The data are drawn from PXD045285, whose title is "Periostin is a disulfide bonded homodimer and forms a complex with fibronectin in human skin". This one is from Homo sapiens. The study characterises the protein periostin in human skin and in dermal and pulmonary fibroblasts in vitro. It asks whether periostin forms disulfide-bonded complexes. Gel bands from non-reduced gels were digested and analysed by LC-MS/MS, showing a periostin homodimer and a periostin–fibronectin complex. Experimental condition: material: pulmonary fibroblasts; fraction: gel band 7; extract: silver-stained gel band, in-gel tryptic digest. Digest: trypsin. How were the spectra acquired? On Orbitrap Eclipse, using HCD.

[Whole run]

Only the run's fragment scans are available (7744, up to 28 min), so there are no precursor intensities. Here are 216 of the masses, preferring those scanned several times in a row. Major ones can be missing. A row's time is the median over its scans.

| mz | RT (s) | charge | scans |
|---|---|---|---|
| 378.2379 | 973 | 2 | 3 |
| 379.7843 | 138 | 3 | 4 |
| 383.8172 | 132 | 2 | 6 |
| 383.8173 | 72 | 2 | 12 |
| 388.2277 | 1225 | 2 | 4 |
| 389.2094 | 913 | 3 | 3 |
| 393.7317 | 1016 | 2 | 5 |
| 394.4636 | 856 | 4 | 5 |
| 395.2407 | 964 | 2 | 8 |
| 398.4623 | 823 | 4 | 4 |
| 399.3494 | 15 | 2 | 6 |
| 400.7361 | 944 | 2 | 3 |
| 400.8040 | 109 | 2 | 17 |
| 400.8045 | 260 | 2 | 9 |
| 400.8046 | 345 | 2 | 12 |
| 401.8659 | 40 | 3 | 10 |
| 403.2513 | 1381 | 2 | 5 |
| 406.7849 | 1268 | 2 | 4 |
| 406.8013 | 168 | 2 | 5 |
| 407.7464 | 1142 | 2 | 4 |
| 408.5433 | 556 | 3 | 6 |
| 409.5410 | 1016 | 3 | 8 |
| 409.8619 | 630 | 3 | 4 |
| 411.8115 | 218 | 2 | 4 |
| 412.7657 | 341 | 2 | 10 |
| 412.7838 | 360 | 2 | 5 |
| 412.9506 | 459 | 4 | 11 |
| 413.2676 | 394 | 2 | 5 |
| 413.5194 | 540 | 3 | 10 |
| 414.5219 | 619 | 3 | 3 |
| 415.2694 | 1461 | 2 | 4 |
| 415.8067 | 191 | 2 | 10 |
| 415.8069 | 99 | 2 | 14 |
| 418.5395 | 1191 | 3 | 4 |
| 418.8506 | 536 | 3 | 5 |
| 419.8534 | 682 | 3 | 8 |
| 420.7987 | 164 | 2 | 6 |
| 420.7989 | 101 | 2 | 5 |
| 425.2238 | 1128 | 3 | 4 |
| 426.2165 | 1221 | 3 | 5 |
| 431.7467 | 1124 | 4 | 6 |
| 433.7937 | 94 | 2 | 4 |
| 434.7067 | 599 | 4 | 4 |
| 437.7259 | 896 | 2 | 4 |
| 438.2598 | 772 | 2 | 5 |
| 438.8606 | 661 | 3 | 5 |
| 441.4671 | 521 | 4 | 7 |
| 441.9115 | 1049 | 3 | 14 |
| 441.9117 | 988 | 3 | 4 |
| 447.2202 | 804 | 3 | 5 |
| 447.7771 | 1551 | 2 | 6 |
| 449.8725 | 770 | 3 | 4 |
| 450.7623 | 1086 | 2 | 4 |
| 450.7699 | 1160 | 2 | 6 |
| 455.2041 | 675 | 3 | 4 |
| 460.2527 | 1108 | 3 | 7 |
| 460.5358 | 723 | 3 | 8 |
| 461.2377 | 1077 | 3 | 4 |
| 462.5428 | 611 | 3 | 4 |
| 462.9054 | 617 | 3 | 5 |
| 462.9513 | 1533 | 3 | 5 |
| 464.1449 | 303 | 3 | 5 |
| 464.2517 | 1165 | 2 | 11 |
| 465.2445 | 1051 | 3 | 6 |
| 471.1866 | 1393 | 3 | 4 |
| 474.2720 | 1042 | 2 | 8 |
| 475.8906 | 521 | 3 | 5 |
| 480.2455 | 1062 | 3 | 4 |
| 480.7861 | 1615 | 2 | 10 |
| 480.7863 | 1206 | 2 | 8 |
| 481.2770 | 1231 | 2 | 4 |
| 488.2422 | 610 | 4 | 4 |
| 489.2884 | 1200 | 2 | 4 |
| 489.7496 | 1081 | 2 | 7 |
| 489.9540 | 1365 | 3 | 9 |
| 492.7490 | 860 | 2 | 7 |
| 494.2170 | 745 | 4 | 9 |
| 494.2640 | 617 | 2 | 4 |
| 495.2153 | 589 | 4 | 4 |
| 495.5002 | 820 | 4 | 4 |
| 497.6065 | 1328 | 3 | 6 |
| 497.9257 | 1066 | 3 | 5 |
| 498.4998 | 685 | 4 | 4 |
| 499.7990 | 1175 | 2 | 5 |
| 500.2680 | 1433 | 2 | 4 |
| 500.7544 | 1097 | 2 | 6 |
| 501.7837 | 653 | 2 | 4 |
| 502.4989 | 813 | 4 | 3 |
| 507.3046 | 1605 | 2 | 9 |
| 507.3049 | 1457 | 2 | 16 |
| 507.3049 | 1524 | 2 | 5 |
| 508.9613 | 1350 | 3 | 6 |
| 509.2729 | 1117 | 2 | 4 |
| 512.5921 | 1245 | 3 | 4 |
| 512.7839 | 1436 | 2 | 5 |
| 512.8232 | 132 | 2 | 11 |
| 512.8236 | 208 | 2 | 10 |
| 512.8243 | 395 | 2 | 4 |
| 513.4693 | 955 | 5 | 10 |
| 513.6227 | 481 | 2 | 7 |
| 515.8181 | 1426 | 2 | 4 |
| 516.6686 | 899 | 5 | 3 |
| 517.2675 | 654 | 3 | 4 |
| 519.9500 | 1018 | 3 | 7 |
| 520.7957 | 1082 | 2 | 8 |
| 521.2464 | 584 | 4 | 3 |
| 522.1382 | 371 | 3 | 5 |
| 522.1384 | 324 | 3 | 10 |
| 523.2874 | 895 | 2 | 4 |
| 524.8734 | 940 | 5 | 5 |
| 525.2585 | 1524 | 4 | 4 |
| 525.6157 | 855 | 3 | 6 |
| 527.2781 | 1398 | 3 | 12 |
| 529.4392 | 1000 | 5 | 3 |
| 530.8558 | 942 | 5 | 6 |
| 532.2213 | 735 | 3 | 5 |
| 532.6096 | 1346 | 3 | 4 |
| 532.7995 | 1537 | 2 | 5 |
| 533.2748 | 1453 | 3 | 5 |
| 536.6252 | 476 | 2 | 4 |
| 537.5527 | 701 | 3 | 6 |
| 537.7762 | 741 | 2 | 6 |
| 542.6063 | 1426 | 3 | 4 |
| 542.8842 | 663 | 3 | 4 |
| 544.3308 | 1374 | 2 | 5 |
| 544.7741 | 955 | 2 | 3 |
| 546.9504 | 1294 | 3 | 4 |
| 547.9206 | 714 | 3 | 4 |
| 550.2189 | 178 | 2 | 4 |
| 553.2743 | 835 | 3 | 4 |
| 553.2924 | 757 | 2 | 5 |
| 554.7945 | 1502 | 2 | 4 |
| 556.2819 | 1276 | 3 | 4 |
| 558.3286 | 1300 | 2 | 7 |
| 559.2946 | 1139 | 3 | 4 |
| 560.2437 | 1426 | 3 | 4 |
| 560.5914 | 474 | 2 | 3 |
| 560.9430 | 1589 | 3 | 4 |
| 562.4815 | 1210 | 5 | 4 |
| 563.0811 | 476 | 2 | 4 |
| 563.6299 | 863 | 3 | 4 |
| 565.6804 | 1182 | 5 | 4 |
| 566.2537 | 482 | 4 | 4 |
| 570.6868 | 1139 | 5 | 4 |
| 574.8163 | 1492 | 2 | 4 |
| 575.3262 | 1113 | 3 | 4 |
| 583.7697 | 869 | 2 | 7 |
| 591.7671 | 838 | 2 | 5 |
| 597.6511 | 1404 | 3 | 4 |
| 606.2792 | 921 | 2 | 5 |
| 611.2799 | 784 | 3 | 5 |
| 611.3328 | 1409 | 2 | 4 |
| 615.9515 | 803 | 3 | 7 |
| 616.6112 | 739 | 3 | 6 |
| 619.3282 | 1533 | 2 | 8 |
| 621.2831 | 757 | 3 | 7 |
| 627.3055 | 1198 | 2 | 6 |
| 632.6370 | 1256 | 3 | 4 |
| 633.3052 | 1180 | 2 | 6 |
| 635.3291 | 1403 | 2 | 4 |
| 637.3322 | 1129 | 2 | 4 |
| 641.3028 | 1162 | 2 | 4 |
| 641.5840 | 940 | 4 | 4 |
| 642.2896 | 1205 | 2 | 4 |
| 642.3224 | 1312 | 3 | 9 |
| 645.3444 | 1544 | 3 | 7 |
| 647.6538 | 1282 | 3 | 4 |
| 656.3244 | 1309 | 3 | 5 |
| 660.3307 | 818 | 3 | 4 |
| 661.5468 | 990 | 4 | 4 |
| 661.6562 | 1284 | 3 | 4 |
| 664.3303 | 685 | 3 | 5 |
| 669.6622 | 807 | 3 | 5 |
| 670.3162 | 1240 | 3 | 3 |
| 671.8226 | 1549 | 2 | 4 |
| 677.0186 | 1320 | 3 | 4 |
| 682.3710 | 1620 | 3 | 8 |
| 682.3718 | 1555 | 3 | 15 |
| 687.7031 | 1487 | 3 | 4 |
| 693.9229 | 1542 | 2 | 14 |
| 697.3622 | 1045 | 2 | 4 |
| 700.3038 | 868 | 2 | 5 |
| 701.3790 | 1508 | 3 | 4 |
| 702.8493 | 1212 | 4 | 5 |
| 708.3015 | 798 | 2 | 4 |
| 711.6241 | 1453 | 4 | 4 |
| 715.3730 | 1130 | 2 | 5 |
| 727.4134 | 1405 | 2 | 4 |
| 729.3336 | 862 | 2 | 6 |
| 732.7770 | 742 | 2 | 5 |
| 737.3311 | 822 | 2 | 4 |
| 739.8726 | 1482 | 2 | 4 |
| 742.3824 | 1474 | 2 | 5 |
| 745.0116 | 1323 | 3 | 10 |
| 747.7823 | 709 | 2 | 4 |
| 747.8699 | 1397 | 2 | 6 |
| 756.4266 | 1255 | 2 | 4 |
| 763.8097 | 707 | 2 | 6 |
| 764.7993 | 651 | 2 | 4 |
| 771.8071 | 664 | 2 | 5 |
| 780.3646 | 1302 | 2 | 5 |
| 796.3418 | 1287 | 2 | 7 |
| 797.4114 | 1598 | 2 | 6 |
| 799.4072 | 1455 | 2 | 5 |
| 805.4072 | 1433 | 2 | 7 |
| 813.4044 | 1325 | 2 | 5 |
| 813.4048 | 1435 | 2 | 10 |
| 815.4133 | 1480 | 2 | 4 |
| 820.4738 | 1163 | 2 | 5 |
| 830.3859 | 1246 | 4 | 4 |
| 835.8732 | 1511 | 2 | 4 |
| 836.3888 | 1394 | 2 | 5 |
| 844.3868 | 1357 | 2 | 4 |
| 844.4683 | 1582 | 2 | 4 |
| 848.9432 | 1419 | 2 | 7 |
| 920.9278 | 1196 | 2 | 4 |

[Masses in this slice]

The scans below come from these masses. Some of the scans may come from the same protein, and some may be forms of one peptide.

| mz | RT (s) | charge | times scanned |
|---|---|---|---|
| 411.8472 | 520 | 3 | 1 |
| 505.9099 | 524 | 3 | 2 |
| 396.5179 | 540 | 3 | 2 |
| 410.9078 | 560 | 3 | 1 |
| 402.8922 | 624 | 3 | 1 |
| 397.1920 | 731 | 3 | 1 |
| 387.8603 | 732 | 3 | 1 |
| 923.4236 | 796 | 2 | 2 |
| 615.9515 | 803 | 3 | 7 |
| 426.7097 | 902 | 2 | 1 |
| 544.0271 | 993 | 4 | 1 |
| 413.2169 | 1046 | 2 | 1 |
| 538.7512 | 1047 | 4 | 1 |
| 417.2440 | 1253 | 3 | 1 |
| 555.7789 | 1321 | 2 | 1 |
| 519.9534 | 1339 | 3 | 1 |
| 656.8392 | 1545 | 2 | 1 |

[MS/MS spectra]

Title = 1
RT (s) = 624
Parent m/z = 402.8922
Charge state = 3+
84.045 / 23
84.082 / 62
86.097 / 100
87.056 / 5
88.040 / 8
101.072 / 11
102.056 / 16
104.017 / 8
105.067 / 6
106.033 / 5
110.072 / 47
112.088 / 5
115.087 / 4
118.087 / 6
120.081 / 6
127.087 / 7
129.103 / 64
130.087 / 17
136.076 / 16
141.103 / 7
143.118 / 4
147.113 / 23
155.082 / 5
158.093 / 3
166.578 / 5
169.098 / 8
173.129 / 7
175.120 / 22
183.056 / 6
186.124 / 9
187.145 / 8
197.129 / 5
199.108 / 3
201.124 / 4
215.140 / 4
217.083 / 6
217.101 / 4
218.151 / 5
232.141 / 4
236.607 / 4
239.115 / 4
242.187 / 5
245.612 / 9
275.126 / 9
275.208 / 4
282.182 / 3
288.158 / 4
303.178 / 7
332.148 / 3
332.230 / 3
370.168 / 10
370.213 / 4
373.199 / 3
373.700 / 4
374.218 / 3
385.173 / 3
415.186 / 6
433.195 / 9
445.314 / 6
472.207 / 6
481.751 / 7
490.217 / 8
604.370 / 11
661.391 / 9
Candidate: HH[Carbamidomethyl]ASISELKK
Probability correct: 25%
Close rivals: HHASISELK[Carbamidomethyl]K, 20%; H[Carbamidomethyl]HASISELKK, 15%
The doubt is over which residue is modified.
Fragment annotation (best match): 84.05 = Imm-E-18 | 84.08 = Imm-K-17 | 86.10 = Imm-L/I | 102.06 = Imm-E | 110.07 = Imm-H | 129.10 = y(1)-18 | 130.09 = y(1)-17 | 147.11 = y(1) | 166.58 = b(2)^2 | 236.61 = b(4)-18^2 | 245.61 = b(4)^2 | 275.21 = y(2) | 288.16 = internal SIS | 332.15 = b(2) | 385.17 = b(3)-18 | 472.21 = b(4)-18 | 490.22 = b(4) | 604.37 = y(5)

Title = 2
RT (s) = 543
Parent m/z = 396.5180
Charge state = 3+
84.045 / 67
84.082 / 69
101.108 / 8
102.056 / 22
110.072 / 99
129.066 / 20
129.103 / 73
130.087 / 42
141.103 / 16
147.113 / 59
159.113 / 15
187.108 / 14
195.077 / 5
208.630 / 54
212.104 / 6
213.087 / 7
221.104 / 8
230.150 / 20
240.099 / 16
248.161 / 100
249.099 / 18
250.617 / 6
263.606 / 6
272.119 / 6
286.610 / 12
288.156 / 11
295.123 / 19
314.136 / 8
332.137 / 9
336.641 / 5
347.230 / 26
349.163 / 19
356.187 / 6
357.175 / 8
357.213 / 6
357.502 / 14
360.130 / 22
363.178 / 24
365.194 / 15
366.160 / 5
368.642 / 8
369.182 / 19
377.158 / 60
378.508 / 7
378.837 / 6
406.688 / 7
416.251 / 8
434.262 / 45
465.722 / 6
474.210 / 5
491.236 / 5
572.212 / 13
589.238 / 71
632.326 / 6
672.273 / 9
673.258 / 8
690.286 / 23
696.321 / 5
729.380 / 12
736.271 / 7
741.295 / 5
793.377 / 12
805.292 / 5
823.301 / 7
Candidate: EQHPDM[Oxidation]SVTK
Probability correct: 99%
Fragment annotation: 84.05 = Imm-E-18 | 84.08 = Imm-K-17 | 101.11 = Imm-K | 102.06 = a(1) | 110.07 = Imm-H | 129.10 = y(1)-18 | 130.09 = y(1)-17 | 147.11 = y(1) | 159.11 = internal SV-28 | 187.11 = internal SV | 208.63 = y(4)-18^2 | 213.09 = internal PD | 230.15 = y(2)-18 | 240.10 = b(2)-18 | 248.16 = y(2) | 288.16 = internal SVT | 295.12 = b(5)-18^2 | 347.23 = y(3) | 363.18 = internal QHP | 368.64 = b(6)-18^2 | 377.16 = b(3)-18 | 416.25 = y(4)-18 | 434.26 = y(4) | 465.72 = y(8)^2 | 474.21 = b(4)-18 | 589.24 = b(5)-18 | 632.33 = y(6)-64 | 690.29 = b(6)-64 | 696.32 = y(6) | 729.38 = y(7)-64 | 736.27 = b(6)-18 | 793.38 = y(7) | 823.30 = b(7)-18

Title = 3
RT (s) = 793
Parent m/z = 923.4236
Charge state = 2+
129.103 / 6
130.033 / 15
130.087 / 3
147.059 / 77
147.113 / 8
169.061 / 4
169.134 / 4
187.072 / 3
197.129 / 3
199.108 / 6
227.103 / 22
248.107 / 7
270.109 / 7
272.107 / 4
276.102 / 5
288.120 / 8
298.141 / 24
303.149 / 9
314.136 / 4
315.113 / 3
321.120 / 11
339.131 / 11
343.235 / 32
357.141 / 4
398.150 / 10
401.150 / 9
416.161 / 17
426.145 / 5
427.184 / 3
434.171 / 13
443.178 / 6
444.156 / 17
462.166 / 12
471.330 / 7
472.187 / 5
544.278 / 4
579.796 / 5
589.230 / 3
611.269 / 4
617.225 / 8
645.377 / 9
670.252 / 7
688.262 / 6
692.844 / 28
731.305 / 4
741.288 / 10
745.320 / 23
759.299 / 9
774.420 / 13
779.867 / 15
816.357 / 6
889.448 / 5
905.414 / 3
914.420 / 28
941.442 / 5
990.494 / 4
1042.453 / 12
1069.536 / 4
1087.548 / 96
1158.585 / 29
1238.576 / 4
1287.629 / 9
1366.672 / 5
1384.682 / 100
Candidate: SEAC[Propionamide]PAAHHHPTYEPK
Probability correct: 40%
Fragment annotation: 129.10 = y(1)-18 | 130.09 = y(1)-17 | 147.11 = y(1) | 270.11 = b(3)-18 | 288.12 = b(3) | 434.17 = a(4) | 444.16 = b(4)-18 | 462.17 = b(4) | 472.19 = internal EAC[Propionamide]P | 692.84 = y(12)^2 | 779.87 = y(13)^2 | 914.42 = precursor-18^2 | 1287.63 = y(11) | 1366.67 = y(12)-18 | 1384.68 = y(12)

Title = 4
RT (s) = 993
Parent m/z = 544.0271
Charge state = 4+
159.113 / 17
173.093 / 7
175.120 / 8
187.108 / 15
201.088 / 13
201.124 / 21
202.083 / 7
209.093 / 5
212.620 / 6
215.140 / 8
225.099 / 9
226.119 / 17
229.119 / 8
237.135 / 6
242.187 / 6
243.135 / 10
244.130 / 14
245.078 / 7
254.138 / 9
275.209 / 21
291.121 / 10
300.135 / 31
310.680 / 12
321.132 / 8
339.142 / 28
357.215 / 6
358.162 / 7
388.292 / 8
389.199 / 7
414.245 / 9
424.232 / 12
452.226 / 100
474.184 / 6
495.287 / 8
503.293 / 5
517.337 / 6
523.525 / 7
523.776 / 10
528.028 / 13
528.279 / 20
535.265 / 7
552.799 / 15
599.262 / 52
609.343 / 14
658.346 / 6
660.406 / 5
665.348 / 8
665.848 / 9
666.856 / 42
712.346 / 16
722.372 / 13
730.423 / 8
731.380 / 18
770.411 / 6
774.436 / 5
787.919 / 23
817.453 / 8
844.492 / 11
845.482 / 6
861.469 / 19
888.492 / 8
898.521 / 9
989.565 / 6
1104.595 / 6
Candidate: HSNLM[Oxidation]LEDLDKSQEEIKK
Probability correct: 99%
Fragment annotation: 201.12 = internal DL-28 | 202.08 = internal SN | 215.14 = internal LE-28 | 225.10 = b(2) | 229.12 = internal DL | 242.19 = internal IK | 243.14 = internal LE | 244.13 = internal DK | 245.08 = internal ED | 275.21 = y(2) | 300.14 = b(5)^2 | 321.13 = b(3)-18 | 339.14 = b(3) | 357.22 = internal LDK | 358.16 = internal LED | 388.29 = y(3) | 424.23 = a(4) | 452.23 = b(4) | 474.18 = internal SQEE | 495.29 = y(8)^2 | 517.34 = y(4) | 528.03 = precursor-64^4 | 528.28 = precursor-64^4+i | 535.27 = b(5)-64 | 552.80 = y(9)^2 | 599.26 = b(5) | 609.34 = y(10)^2 | 658.35 = y(11)-17^2 | 666.86 = y(11)^2 | 712.35 = b(6) | 722.37 = y(12)-18^2 | 731.38 = y(12)^2 | 774.44 = y(6) | 787.92 = y(13)^2 | 861.47 = y(7) | 989.57 = y(8) | 1104.60 = y(9)

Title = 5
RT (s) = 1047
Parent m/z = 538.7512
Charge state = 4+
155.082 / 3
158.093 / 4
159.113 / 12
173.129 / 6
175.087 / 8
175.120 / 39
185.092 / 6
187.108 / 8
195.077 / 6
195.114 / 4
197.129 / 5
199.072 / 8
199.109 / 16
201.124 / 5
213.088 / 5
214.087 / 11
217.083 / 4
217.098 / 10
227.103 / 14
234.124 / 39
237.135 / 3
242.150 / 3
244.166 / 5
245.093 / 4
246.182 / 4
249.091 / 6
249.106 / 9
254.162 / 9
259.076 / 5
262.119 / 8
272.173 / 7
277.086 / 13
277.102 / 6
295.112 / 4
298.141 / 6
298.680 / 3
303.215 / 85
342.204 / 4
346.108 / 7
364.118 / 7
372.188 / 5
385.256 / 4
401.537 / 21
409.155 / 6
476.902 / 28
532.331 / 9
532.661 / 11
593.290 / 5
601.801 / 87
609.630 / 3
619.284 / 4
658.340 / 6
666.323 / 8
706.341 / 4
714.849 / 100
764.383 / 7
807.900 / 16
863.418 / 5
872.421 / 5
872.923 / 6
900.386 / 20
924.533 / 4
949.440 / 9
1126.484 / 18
Candidate: NFM[Oxidation]ESVPEPRPSEW[Dioxidation]DKR
Probability correct: 85%
Fragment annotation: 158.09 = y(1)-17 | 159.11 = internal SV-28 | 175.12 = y(1) | 185.09 = internal PS | 187.11 = internal SV | 197.13 = internal VP | 199.07 = internal ES-18 | 199.11 = internal PE-28 | 217.08 = internal ES | 227.10 = internal PE | 234.12 = a(2) | 245.09 = b(2)-17 | 249.09 = internal M[Oxidation]E-28 | 254.16 = internal PR | 259.08 = internal M[Oxidation]E-18 | 262.12 = b(2) | 277.09 = internal M[Oxidation]E | 295.11 = internal FM[Oxidation] | 303.22 = y(2) | 346.11 = internal M[Oxidation]ES-18 | 364.12 = internal M[Oxidation]ES | 401.54 = y(9)^3 | 409.16 = b(3) | 476.90 = y(11)^3 | 593.29 = y(9)-17^2 | 601.80 = y(9)^2 | 619.28 = y(4)-17 | 666.32 = y(10)^2 | 706.34 = y(11)-17^2 | 714.85 = y(11)^2 | 764.38 = y(12)^2 | 807.90 = y(13)^2 | 863.42 = y(14)-18^2 | 872.42 = y(14)^2 | 872.92 = y(14)^2+i | 949.44 = y(7)

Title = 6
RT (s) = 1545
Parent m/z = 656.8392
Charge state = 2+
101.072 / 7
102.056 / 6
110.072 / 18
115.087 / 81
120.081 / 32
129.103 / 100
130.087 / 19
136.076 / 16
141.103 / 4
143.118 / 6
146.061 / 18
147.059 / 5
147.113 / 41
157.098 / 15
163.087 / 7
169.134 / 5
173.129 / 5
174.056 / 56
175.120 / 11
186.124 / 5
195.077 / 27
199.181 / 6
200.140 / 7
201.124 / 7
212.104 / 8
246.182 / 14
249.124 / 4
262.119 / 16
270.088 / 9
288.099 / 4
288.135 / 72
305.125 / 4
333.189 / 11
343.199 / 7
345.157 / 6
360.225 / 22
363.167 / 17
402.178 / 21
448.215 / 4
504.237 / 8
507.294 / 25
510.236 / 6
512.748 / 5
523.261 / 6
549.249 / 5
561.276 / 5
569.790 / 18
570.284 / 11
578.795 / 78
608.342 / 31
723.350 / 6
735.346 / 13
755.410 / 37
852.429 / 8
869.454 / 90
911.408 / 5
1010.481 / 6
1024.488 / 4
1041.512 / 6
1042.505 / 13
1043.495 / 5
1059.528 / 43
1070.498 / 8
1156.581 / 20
Candidate: GVPW[Trp->Kynurenin]NFTFNVK
Probability correct: 90%
Fragment annotation: 120.08 = Imm-F | 129.10 = a(2) | 130.09 = y(1)-17 | 147.11 = y(1) | 157.10 = b(2) | 246.18 = y(2) | 249.12 = internal FT | 262.12 = internal NF | 288.14 = internal PW[Trp->Kynurenin] | 305.13 = internal W[Trp->Kynurenin]N | 343.20 = y(3)-17 | 345.16 = internal NFT-18 | 360.23 = y(3) | 363.17 = internal NFT | 402.18 = internal PW[Trp->Kynurenin]N | 507.29 = y(4) | 510.24 = internal NFTF | 549.25 = internal PW[Trp->Kynurenin]NF | 569.79 = y(9)-18^2 | 570.28 = y(9)-17^2 | 578.80 = y(9)^2 | 608.34 = y(5) | 755.41 = y(6) | 852.43 = y(7)-17 | 869.45 = y(7) | 1041.51 = y(8)-18 | 1042.51 = y(8)-17 | 1059.53 = y(8) | 1156.58 = y(9)

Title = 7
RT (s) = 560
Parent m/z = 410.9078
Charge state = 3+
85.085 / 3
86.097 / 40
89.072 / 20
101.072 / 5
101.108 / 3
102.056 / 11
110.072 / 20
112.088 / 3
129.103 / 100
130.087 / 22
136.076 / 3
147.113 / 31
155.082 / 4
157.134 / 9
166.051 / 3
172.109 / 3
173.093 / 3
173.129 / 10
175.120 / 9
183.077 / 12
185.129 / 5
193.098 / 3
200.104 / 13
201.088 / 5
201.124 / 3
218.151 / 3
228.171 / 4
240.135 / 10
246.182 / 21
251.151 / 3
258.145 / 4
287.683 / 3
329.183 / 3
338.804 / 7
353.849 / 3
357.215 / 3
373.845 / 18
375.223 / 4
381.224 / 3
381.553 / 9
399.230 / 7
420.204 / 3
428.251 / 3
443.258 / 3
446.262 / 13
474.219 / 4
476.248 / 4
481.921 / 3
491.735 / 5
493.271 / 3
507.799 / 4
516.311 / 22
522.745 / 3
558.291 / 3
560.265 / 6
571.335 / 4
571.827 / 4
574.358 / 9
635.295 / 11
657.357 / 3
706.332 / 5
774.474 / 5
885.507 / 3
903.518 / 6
Candidate: AQKETVKAEVK
Probability correct: 99%
Fragment annotation: 101.07 = Imm-Q | 101.11 = Imm-K | 102.06 = Imm-E | 129.10 = y(1)-18 | 130.09 = y(1)-17 | 147.11 = y(1) | 172.11 = a(2) | 183.08 = b(2)-17 | 200.10 = b(2) | 228.17 = y(2)-18 | 246.18 = y(2) | 287.68 = y(5)^2 | 329.18 = b(6)^2 | 357.22 = y(3)-18 | 375.22 = y(3) | 428.25 = y(4)-18 | 443.26 = y(8)-18^2 | 446.26 = y(4) | 493.27 = b(9)^2 | 507.80 = y(9)-17^2 | 516.31 = y(9)^2 | 558.29 = b(5) | 571.34 = y(10)-18^2 | 571.83 = y(10)-17^2 | 574.36 = y(5) | 657.36 = b(6) | 774.47 = y(7) | 885.51 = y(8)-18 | 903.52 = y(8)

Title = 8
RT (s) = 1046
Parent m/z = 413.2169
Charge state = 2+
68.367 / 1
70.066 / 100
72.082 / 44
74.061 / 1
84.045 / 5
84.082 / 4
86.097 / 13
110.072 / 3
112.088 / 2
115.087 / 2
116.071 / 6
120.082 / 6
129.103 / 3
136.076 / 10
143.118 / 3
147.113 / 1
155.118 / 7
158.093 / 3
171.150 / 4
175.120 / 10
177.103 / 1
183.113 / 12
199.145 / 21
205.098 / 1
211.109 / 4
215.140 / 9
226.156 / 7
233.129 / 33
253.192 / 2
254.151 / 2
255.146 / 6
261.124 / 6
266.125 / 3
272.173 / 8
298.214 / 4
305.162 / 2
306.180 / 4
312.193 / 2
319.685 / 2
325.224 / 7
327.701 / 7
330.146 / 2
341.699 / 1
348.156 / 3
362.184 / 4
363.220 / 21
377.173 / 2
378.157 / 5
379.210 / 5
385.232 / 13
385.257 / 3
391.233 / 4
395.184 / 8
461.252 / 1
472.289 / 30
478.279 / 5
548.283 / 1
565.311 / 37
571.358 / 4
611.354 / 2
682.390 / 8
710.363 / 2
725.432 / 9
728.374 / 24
Candidate: PYSVGFR
Probability correct: 99%
Fragment annotation: 70.07 = Imm-P | 72.08 = Imm-V | 112.09 = Imm-R-17 | 120.08 = Imm-F | 136.08 = Imm-Y | 158.09 = y(1)-17 | 175.12 = y(1) | 177.10 = internal GF-28 | 205.10 = internal GF | 233.13 = a(2) | 261.12 = b(2) | 305.16 = y(2)-17 | 330.15 = b(3)-18 | 348.16 = b(3) | 362.18 = y(3)-17 | 379.21 = y(3) | 461.25 = y(4)-17 | 478.28 = y(4) | 548.28 = y(5)-17 | 565.31 = y(5) | 710.36 = y(6)-18 | 728.37 = y(6)

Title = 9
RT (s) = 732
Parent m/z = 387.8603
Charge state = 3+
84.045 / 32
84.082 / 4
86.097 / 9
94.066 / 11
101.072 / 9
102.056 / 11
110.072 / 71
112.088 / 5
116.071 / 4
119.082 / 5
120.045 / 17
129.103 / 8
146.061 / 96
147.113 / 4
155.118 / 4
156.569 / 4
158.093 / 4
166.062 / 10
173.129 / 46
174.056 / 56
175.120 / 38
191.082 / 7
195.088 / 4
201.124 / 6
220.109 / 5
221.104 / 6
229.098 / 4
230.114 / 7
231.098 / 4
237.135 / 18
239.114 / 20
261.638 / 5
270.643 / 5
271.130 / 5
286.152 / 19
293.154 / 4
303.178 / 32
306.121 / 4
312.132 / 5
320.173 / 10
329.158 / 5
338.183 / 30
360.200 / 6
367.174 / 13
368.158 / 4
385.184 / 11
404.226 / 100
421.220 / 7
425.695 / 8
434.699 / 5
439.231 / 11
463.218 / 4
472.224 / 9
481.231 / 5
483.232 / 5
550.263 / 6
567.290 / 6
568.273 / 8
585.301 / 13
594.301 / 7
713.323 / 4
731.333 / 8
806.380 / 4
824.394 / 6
Candidate: TVHTEW[Trp->Kynurenin]TQR
Probability correct: 90%
Fragment annotation: 84.05 = Imm-E-18 | 101.07 = Imm-Q | 102.06 = Imm-E | 110.07 = Imm-H | 112.09 = Imm-R-17 | 158.09 = y(1)-17 | 173.13 = a(2) | 175.12 = y(1) | 201.12 = b(2) | 221.10 = internal HT-18 | 230.11 = internal TQ | 231.10 = internal TE | 237.14 = internal VH | 239.11 = internal HT | 286.15 = y(2)-17 | 303.18 = y(2) | 320.17 = b(3)-18 | 338.18 = b(3) | 368.16 = internal HTE | 404.23 = y(3) | 421.22 = b(4)-18 | 439.23 = b(4) | 472.22 = y(7)-18^2 | 481.23 = y(7)^2 | 550.26 = b(5)-18 | 568.27 = b(5) | 594.30 = y(4) | 806.38 = y(6)-18 | 824.39 = y(6)

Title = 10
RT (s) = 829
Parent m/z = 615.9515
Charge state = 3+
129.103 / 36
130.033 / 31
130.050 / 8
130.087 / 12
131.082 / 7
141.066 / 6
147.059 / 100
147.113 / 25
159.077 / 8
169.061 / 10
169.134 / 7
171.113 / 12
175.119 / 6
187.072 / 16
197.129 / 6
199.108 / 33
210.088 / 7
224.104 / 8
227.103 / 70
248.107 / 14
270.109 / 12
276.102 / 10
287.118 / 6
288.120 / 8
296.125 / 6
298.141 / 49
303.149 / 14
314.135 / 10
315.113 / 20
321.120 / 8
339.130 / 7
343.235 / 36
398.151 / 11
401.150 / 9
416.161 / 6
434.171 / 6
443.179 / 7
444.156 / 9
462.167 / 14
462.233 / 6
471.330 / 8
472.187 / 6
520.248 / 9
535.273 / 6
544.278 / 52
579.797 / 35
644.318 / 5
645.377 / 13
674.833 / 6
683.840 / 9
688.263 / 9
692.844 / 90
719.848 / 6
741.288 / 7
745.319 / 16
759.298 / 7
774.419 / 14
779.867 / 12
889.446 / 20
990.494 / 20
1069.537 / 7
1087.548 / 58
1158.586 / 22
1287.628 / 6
Candidate: SEAC[Propionamide]PAAHHHPTYEPK
Probability correct: 35%
Fragment annotation: 129.10 = y(1)-18 | 130.09 = y(1)-17 | 147.11 = y(1) | 270.11 = b(3)-18 | 288.12 = b(3) | 434.17 = a(4) | 444.16 = b(4)-18 | 462.17 = b(4) | 520.25 = y(13)^3 | 644.32 = y(11)^2 | 683.84 = y(12)-18^2 | 692.84 = y(12)^2 | 779.87 = y(13)^2 | 1287.63 = y(11)

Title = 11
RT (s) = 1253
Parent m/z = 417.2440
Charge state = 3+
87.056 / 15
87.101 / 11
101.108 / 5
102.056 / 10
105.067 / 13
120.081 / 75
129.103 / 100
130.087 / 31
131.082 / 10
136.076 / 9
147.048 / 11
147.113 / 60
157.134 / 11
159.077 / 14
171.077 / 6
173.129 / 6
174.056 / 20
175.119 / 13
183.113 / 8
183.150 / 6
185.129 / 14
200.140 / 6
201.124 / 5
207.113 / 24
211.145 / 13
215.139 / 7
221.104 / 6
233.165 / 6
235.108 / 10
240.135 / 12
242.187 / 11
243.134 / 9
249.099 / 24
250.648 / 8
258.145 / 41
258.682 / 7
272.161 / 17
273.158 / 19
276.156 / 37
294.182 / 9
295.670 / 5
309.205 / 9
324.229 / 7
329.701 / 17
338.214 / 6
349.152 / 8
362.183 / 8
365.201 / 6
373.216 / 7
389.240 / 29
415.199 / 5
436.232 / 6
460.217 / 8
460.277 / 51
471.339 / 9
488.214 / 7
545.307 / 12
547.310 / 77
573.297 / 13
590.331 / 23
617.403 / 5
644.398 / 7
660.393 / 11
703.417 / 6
Candidate: LKSFNLSALEK
Probability correct: 99%
Fragment annotation: 87.06 = Imm-N | 101.11 = Imm-K | 102.06 = Imm-E | 120.08 = Imm-F | 129.10 = y(1)-18 | 130.09 = y(1)-17 | 131.08 = internal SA-28 | 147.11 = y(1) | 157.13 = internal AL-28 | 159.08 = internal SA | 173.13 = internal LS-28 | 183.11 = internal LS-18 | 185.13 = internal AL | 201.12 = internal LS | 207.11 = internal SF-28 | 215.14 = internal LE-28 | 235.11 = internal SF | 242.19 = b(2) | 243.13 = internal LE | 258.15 = y(2)-18 | 272.16 = internal LSA | 276.16 = y(2) | 295.67 = b(5)^2 | 349.15 = internal SFN | 389.24 = y(3) | 460.28 = y(4) | 547.31 = y(5) | 590.33 = b(5) | 660.39 = y(6) | 703.42 = b(6)

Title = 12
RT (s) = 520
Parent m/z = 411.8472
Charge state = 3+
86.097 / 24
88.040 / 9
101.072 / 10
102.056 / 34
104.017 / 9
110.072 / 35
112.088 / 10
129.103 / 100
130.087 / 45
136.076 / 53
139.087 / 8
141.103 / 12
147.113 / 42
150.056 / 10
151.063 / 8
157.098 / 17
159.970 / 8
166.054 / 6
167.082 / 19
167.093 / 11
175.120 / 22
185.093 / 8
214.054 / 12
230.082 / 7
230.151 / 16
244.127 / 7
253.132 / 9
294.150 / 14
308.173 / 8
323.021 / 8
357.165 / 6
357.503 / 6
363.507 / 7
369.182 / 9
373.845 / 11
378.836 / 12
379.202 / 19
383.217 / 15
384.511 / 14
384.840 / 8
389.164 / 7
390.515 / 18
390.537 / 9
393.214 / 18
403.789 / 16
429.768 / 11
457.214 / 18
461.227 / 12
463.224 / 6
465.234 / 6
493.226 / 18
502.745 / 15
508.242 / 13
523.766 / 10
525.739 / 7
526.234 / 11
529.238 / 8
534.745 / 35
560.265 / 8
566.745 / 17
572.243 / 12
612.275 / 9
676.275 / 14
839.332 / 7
Candidate: TM[Oxidation]RQEDYM[Oxidation]K
Probability correct: 99%
Fragment annotation: 88.04 = Imm-D | 101.07 = Imm-Q | 102.06 = Imm-E | 112.09 = Imm-R-17 | 129.10 = y(1)-18 | 130.09 = y(1)-17 | 136.08 = Imm-Y | 147.11 = y(1) | 185.09 = b(2)-64 | 230.15 = y(2)-64 | 294.15 = y(2) | 389.16 = b(6)^2 | 390.52 = precursor-64^3 | 393.21 = y(3)-64 | 457.21 = y(3) | 461.23 = y(7)-64^2 | 493.23 = y(7)^2 | 508.24 = y(4)-64 | 529.24 = internal RQED | 534.75 = y(8)-64^2 | 566.75 = y(8)^2 | 572.24 = y(4)

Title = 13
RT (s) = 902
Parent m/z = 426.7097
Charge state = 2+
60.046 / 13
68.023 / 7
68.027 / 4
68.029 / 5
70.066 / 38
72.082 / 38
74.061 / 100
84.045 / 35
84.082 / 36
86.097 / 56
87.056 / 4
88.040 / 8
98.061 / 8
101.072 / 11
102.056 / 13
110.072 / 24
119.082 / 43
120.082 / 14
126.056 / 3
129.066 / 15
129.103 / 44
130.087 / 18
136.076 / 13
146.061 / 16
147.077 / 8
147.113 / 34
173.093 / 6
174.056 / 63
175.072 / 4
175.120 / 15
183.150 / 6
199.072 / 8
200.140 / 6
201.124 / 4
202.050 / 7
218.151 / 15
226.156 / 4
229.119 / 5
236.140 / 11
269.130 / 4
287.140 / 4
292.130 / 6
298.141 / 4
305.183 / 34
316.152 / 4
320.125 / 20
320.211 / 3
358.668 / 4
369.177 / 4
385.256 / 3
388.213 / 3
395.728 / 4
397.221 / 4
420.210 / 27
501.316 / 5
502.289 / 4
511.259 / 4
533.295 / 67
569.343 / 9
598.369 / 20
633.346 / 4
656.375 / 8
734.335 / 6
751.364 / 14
Candidate: TW[Dioxidation]LDSAK
Probability correct: 90%
Fragment annotation: 60.05 = Imm-S | 74.06 = a(1) | 84.08 = Imm-K-17 | 86.10 = Imm-L/I | 88.04 = Imm-D | 129.10 = y(1)-18 | 130.09 = y(1)-17 | 147.11 = y(1) | 200.14 = y(2)-18 | 201.12 = y(2)-17 | 218.15 = y(2) | 292.13 = a(2) | 298.14 = internal LDS-18 | 305.18 = y(3) | 316.15 = internal LDS | 320.13 = b(2) | 420.21 = y(4) | 533.30 = y(5) | 734.34 = y(6)-17 | 751.36 = y(6)

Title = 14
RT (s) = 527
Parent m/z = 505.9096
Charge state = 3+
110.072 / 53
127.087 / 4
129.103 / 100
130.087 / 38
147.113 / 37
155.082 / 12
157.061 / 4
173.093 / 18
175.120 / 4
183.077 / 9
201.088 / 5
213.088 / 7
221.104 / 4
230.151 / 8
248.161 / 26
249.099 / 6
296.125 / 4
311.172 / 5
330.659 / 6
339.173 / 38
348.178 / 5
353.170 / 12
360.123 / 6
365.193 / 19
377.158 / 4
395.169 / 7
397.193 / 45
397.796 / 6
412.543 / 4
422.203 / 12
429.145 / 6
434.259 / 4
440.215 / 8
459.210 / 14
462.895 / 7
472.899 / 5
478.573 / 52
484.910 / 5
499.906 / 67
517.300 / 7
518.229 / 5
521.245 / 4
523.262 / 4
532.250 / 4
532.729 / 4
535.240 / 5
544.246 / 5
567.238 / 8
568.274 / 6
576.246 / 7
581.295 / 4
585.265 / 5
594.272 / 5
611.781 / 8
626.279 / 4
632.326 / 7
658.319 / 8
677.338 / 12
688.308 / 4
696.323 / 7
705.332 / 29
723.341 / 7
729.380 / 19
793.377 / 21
Relative to scan 2, the neutral mass is about 328.17 Da heavier. Shared peaks include that scan's y(1), y(2), y(4), y(6) and y(7).
Candidate: EAKEQHPDM[Oxidation]SVTK
Probability correct: 99%
Fragment annotation: 110.07 = Imm-H | 129.10 = y(1)-18 | 130.09 = y(1)-17 | 147.11 = y(1) | 173.09 = a(2) | 183.08 = b(2)-18 | 201.09 = b(2) | 213.09 = internal PD | 221.10 = b(4)-17^2 | 230.15 = y(2)-18 | 248.16 = y(2) | 311.17 = b(3)-18 | 353.17 = b(6)-18^2 | 360.12 = internal PDM[Oxidation] | 365.19 = y(7)-64^2 | 377.16 = internal EQH-18 | 395.17 = internal EQH | 397.19 = y(7)^2 | 434.26 = y(4) | 440.22 = b(4)-18 | 459.21 = b(8)-18^2 | 462.90 = y(12)^3 | 499.91 = precursor-18^3 | 517.30 = y(5)-64 | 523.26 = internal KEQH | 532.73 = b(9)-18^2 | 568.27 = b(5)-18 | 576.25 = b(10)-18^2 | 581.30 = y(5) | 585.27 = y(10)-18^2 | 594.27 = y(10)^2 | 632.33 = y(6)-64 | 658.32 = y(11)^2 | 696.32 = y(6) | 705.33 = b(6)-18 | 723.34 = b(6) | 729.38 = y(7)-64 | 793.38 = y(7)

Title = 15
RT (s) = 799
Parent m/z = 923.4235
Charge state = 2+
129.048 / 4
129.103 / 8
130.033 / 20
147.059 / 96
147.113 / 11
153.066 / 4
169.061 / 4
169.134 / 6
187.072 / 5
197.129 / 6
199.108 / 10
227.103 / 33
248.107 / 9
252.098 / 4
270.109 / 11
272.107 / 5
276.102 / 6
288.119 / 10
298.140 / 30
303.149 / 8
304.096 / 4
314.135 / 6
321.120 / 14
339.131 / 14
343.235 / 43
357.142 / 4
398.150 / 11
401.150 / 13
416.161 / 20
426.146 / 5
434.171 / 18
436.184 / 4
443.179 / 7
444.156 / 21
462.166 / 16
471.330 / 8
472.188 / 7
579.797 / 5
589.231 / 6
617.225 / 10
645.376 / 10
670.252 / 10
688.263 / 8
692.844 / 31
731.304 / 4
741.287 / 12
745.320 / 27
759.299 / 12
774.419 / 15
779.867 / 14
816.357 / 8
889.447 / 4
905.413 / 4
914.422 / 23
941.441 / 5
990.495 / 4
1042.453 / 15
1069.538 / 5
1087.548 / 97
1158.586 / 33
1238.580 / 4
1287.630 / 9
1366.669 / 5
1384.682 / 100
Candidate: SEAC[Propionamide]PAAHHHPTYEPK
Probability correct: 35%
Fragment annotation: 129.10 = y(1)-18 | 147.11 = y(1) | 270.11 = b(3)-18 | 288.12 = b(3) | 434.17 = a(4) | 444.16 = b(4)-18 | 462.17 = b(4) | 472.19 = internal EAC[Propionamide]P | 692.84 = y(12)^2 | 779.87 = y(13)^2 | 914.42 = precursor-18^2 | 1287.63 = y(11) | 1366.67 = y(12)-18 | 1384.68 = y(12)

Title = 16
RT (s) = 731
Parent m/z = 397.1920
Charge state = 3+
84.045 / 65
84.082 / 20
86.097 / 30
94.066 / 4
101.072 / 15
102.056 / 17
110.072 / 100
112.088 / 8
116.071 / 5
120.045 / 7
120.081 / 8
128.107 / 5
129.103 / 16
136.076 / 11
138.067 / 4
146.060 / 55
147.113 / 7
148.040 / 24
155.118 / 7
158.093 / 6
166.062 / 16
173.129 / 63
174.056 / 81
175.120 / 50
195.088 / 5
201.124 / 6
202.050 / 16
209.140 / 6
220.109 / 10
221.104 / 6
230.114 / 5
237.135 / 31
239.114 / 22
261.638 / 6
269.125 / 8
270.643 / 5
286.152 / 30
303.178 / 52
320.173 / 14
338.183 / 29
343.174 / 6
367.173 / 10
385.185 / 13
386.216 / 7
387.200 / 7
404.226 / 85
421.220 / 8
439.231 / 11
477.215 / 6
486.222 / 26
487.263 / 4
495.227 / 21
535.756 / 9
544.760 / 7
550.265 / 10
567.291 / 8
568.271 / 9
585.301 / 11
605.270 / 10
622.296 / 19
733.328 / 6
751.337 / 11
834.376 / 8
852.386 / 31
Against scan 9, the neutral mass is about 28.00 Da heavier. Recurring here: that scan's b(2), b(3), b(4), b(5), y(1), y(2) and y(3). Shifted by that mass, divided by the ion's charge: scan 9's y(4) to 622.30, y(6) to 852.39, y(7)^2 to 495.23.
Candidate: TVHTEW[Dioxidation]TQR
Probability correct: 90%
Fragment annotation: 84.05 = Imm-E-18 | 101.07 = Imm-Q | 102.06 = Imm-E | 110.07 = Imm-H | 112.09 = Imm-R-17 | 158.09 = y(1)-17 | 173.13 = a(2) | 175.12 = y(1) | 201.12 = b(2) | 209.14 = internal VH-28 | 221.10 = internal HT-18 | 230.11 = internal TQ | 237.14 = internal VH | 239.11 = internal HT | 286.15 = y(2)-17 | 303.18 = y(2) | 320.17 = b(3)-18 | 338.18 = b(3) | 386.22 = y(3)-18 | 387.20 = y(3)-17 | 404.23 = y(3) | 421.22 = b(4)-18 | 439.23 = b(4) | 486.22 = y(7)-18^2 | 495.23 = y(7)^2 | 535.76 = y(8)-18^2 | 544.76 = y(8)^2 | 550.27 = b(5)-18 | 568.27 = b(5) | 605.27 = y(4)-17 | 622.30 = y(4) | 733.33 = y(5)-18 | 751.34 = y(5) | 834.38 = y(6)-18 | 852.39 = y(6)

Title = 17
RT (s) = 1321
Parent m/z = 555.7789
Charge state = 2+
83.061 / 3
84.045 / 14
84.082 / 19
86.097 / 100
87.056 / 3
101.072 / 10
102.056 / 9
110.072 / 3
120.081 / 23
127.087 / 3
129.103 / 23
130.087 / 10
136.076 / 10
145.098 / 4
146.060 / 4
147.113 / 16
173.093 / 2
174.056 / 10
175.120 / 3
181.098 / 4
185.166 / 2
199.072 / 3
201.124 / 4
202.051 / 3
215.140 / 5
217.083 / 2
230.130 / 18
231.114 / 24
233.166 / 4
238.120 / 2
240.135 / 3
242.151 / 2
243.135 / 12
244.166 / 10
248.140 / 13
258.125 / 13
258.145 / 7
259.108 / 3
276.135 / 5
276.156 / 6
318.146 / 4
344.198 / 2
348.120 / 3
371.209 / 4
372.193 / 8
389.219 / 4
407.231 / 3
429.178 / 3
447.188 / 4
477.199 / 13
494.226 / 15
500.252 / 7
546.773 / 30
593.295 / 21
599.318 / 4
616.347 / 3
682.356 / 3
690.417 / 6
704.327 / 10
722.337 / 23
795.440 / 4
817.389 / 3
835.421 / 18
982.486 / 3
Candidate: QFLEVW[Dioxidation]EK
Probability correct: 90%
Fragment annotation: 84.05 = Imm-E-18 | 84.08 = Imm-K-17 | 86.10 = Imm-L/I | 101.07 = a(1) | 102.06 = Imm-E | 120.08 = Imm-F | 129.10 = y(1)-18 | 130.09 = y(1)-17 | 147.11 = y(1) | 215.14 = internal LE-28 | 243.14 = internal LE | 248.14 = a(2) | 258.13 = b(2)-18 | 258.15 = y(2)-18 | 259.11 = b(2)-17 | 276.14 = b(2) | 276.16 = y(2) | 318.15 = internal VW[Dioxidation] | 348.12 = internal W[Dioxidation]E | 371.21 = b(3)-18 | 372.19 = b(3)-17 | 389.22 = b(3) | 429.18 = internal EVW[Dioxidation]-18 | 447.19 = internal EVW[Dioxidation] | 477.20 = y(3)-17 | 494.23 = y(3) | 500.25 = b(4)-18 | 546.77 = precursor-18^2 | 593.30 = y(4) | 599.32 = b(5)-18 | 704.33 = y(5)-18 | 722.34 = y(5) | 817.39 = b(6)-18 | 835.42 = y(6) | 982.49 = y(7)

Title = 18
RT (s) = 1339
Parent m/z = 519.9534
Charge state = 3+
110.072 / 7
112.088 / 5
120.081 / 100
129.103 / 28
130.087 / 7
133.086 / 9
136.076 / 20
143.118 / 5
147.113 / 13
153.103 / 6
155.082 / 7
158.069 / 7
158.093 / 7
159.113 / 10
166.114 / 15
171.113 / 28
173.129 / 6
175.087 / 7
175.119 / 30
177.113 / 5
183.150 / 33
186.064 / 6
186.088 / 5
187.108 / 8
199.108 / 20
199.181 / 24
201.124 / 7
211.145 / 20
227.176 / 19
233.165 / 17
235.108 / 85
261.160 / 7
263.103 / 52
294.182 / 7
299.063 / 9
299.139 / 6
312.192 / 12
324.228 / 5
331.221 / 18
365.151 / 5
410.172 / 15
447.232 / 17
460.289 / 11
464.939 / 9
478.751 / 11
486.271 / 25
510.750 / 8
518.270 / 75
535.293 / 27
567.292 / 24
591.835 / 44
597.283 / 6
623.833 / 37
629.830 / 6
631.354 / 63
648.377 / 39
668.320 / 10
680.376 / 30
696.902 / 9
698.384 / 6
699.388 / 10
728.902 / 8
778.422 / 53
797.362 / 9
Candidate: TPLLLM[Oxidation]LGQEDRR
Probability correct: 99%
Fragment annotation: 112.09 = Imm-R-17 | 158.09 = y(1)-17 | 166.11 = y(2)^2 | 171.11 = a(2) | 175.12 = y(1) | 199.11 = b(2) | 294.18 = b(3)-18 | 312.19 = b(3) | 331.22 = y(2) | 478.75 = y(8)-64^2 | 486.27 = y(12)^3 | 510.75 = y(8)^2 | 535.29 = y(9)-64^2 | 567.29 = y(9)^2 | 591.84 = y(10)-64^2 | 623.83 = y(10)^2 | 648.38 = y(11)-64^2 | 680.38 = y(11)^2 | 696.90 = y(12)-64^2 | 728.90 = y(12)^2

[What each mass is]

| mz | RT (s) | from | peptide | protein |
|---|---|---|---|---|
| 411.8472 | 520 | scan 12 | TM[Oxidation]RQEDYM[Oxidation]K | DSP |
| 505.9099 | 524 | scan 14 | EAKEQHPDM[Oxidation]SVTK | EPB41 (or a close relative) |
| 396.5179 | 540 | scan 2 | EQHPDM[Oxidation]SVTK | EPB41 (or a close relative) |
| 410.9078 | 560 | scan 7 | AQKETVKAEVK | EPB41 |
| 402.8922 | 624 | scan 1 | HH[Carbamidomethyl]ASISELKK (only a guess) | EPB41, if the peptide is right |
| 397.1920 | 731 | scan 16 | TVHTEW[Dioxidation]TQR | APEH |
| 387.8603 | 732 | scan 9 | TVHTEW[Trp->Kynurenin]TQR | APEH |
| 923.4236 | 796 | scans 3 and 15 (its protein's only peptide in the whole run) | SEAC[Propionamide]PAAHHHPTYEPK (only a guess) | CD164L2, if the peptide is right (rests on one peptide) |
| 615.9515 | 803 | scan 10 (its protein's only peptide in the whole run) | SEAC[Propionamide]PAAHHHPTYEPK (only a guess) | CD164L2, if the peptide is right (rests on one peptide) |
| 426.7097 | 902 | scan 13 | TW[Dioxidation]LDSAK | EPB41 |
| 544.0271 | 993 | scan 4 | HSNLM[Oxidation]LEDLDKSQEEIKK | EPB41 |
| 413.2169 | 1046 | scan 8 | PYSVGFR | ANK1 |
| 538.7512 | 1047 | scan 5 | NFM[Oxidation]ESVPEPRPSEW[Dioxidation]DKR | EPB41 |
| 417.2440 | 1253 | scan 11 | LKSFNLSALEK | APEH |
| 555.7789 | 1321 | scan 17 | QFLEVW[Dioxidation]EK | APEH |
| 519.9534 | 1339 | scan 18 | TPLLLM[Oxidation]LGQEDRR | APEH |
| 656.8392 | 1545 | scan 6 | GVPW[Trp->Kynurenin]NFTFNVK | EPB41 |

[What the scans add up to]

- Scans 2, 4, 5, 6, 7, 13 and 14: 7 peptides of Protein 4.1 (EPB41, P11171). These scans cover residues 263-269, 277-287, 587-597, 663-680, 691-707 and 840-852 of its 864 residues. 2 of the peptides could also come from a close relative. Scan 1 may belong here too.
- Scans 9, 11, 16, 17 and 18: 4 peptides of Acylamino-acid-releasing enzyme (APEH, P13798). These scans cover residues 45-53, 119-126, 130-140 and 665-677 of its 732 residues.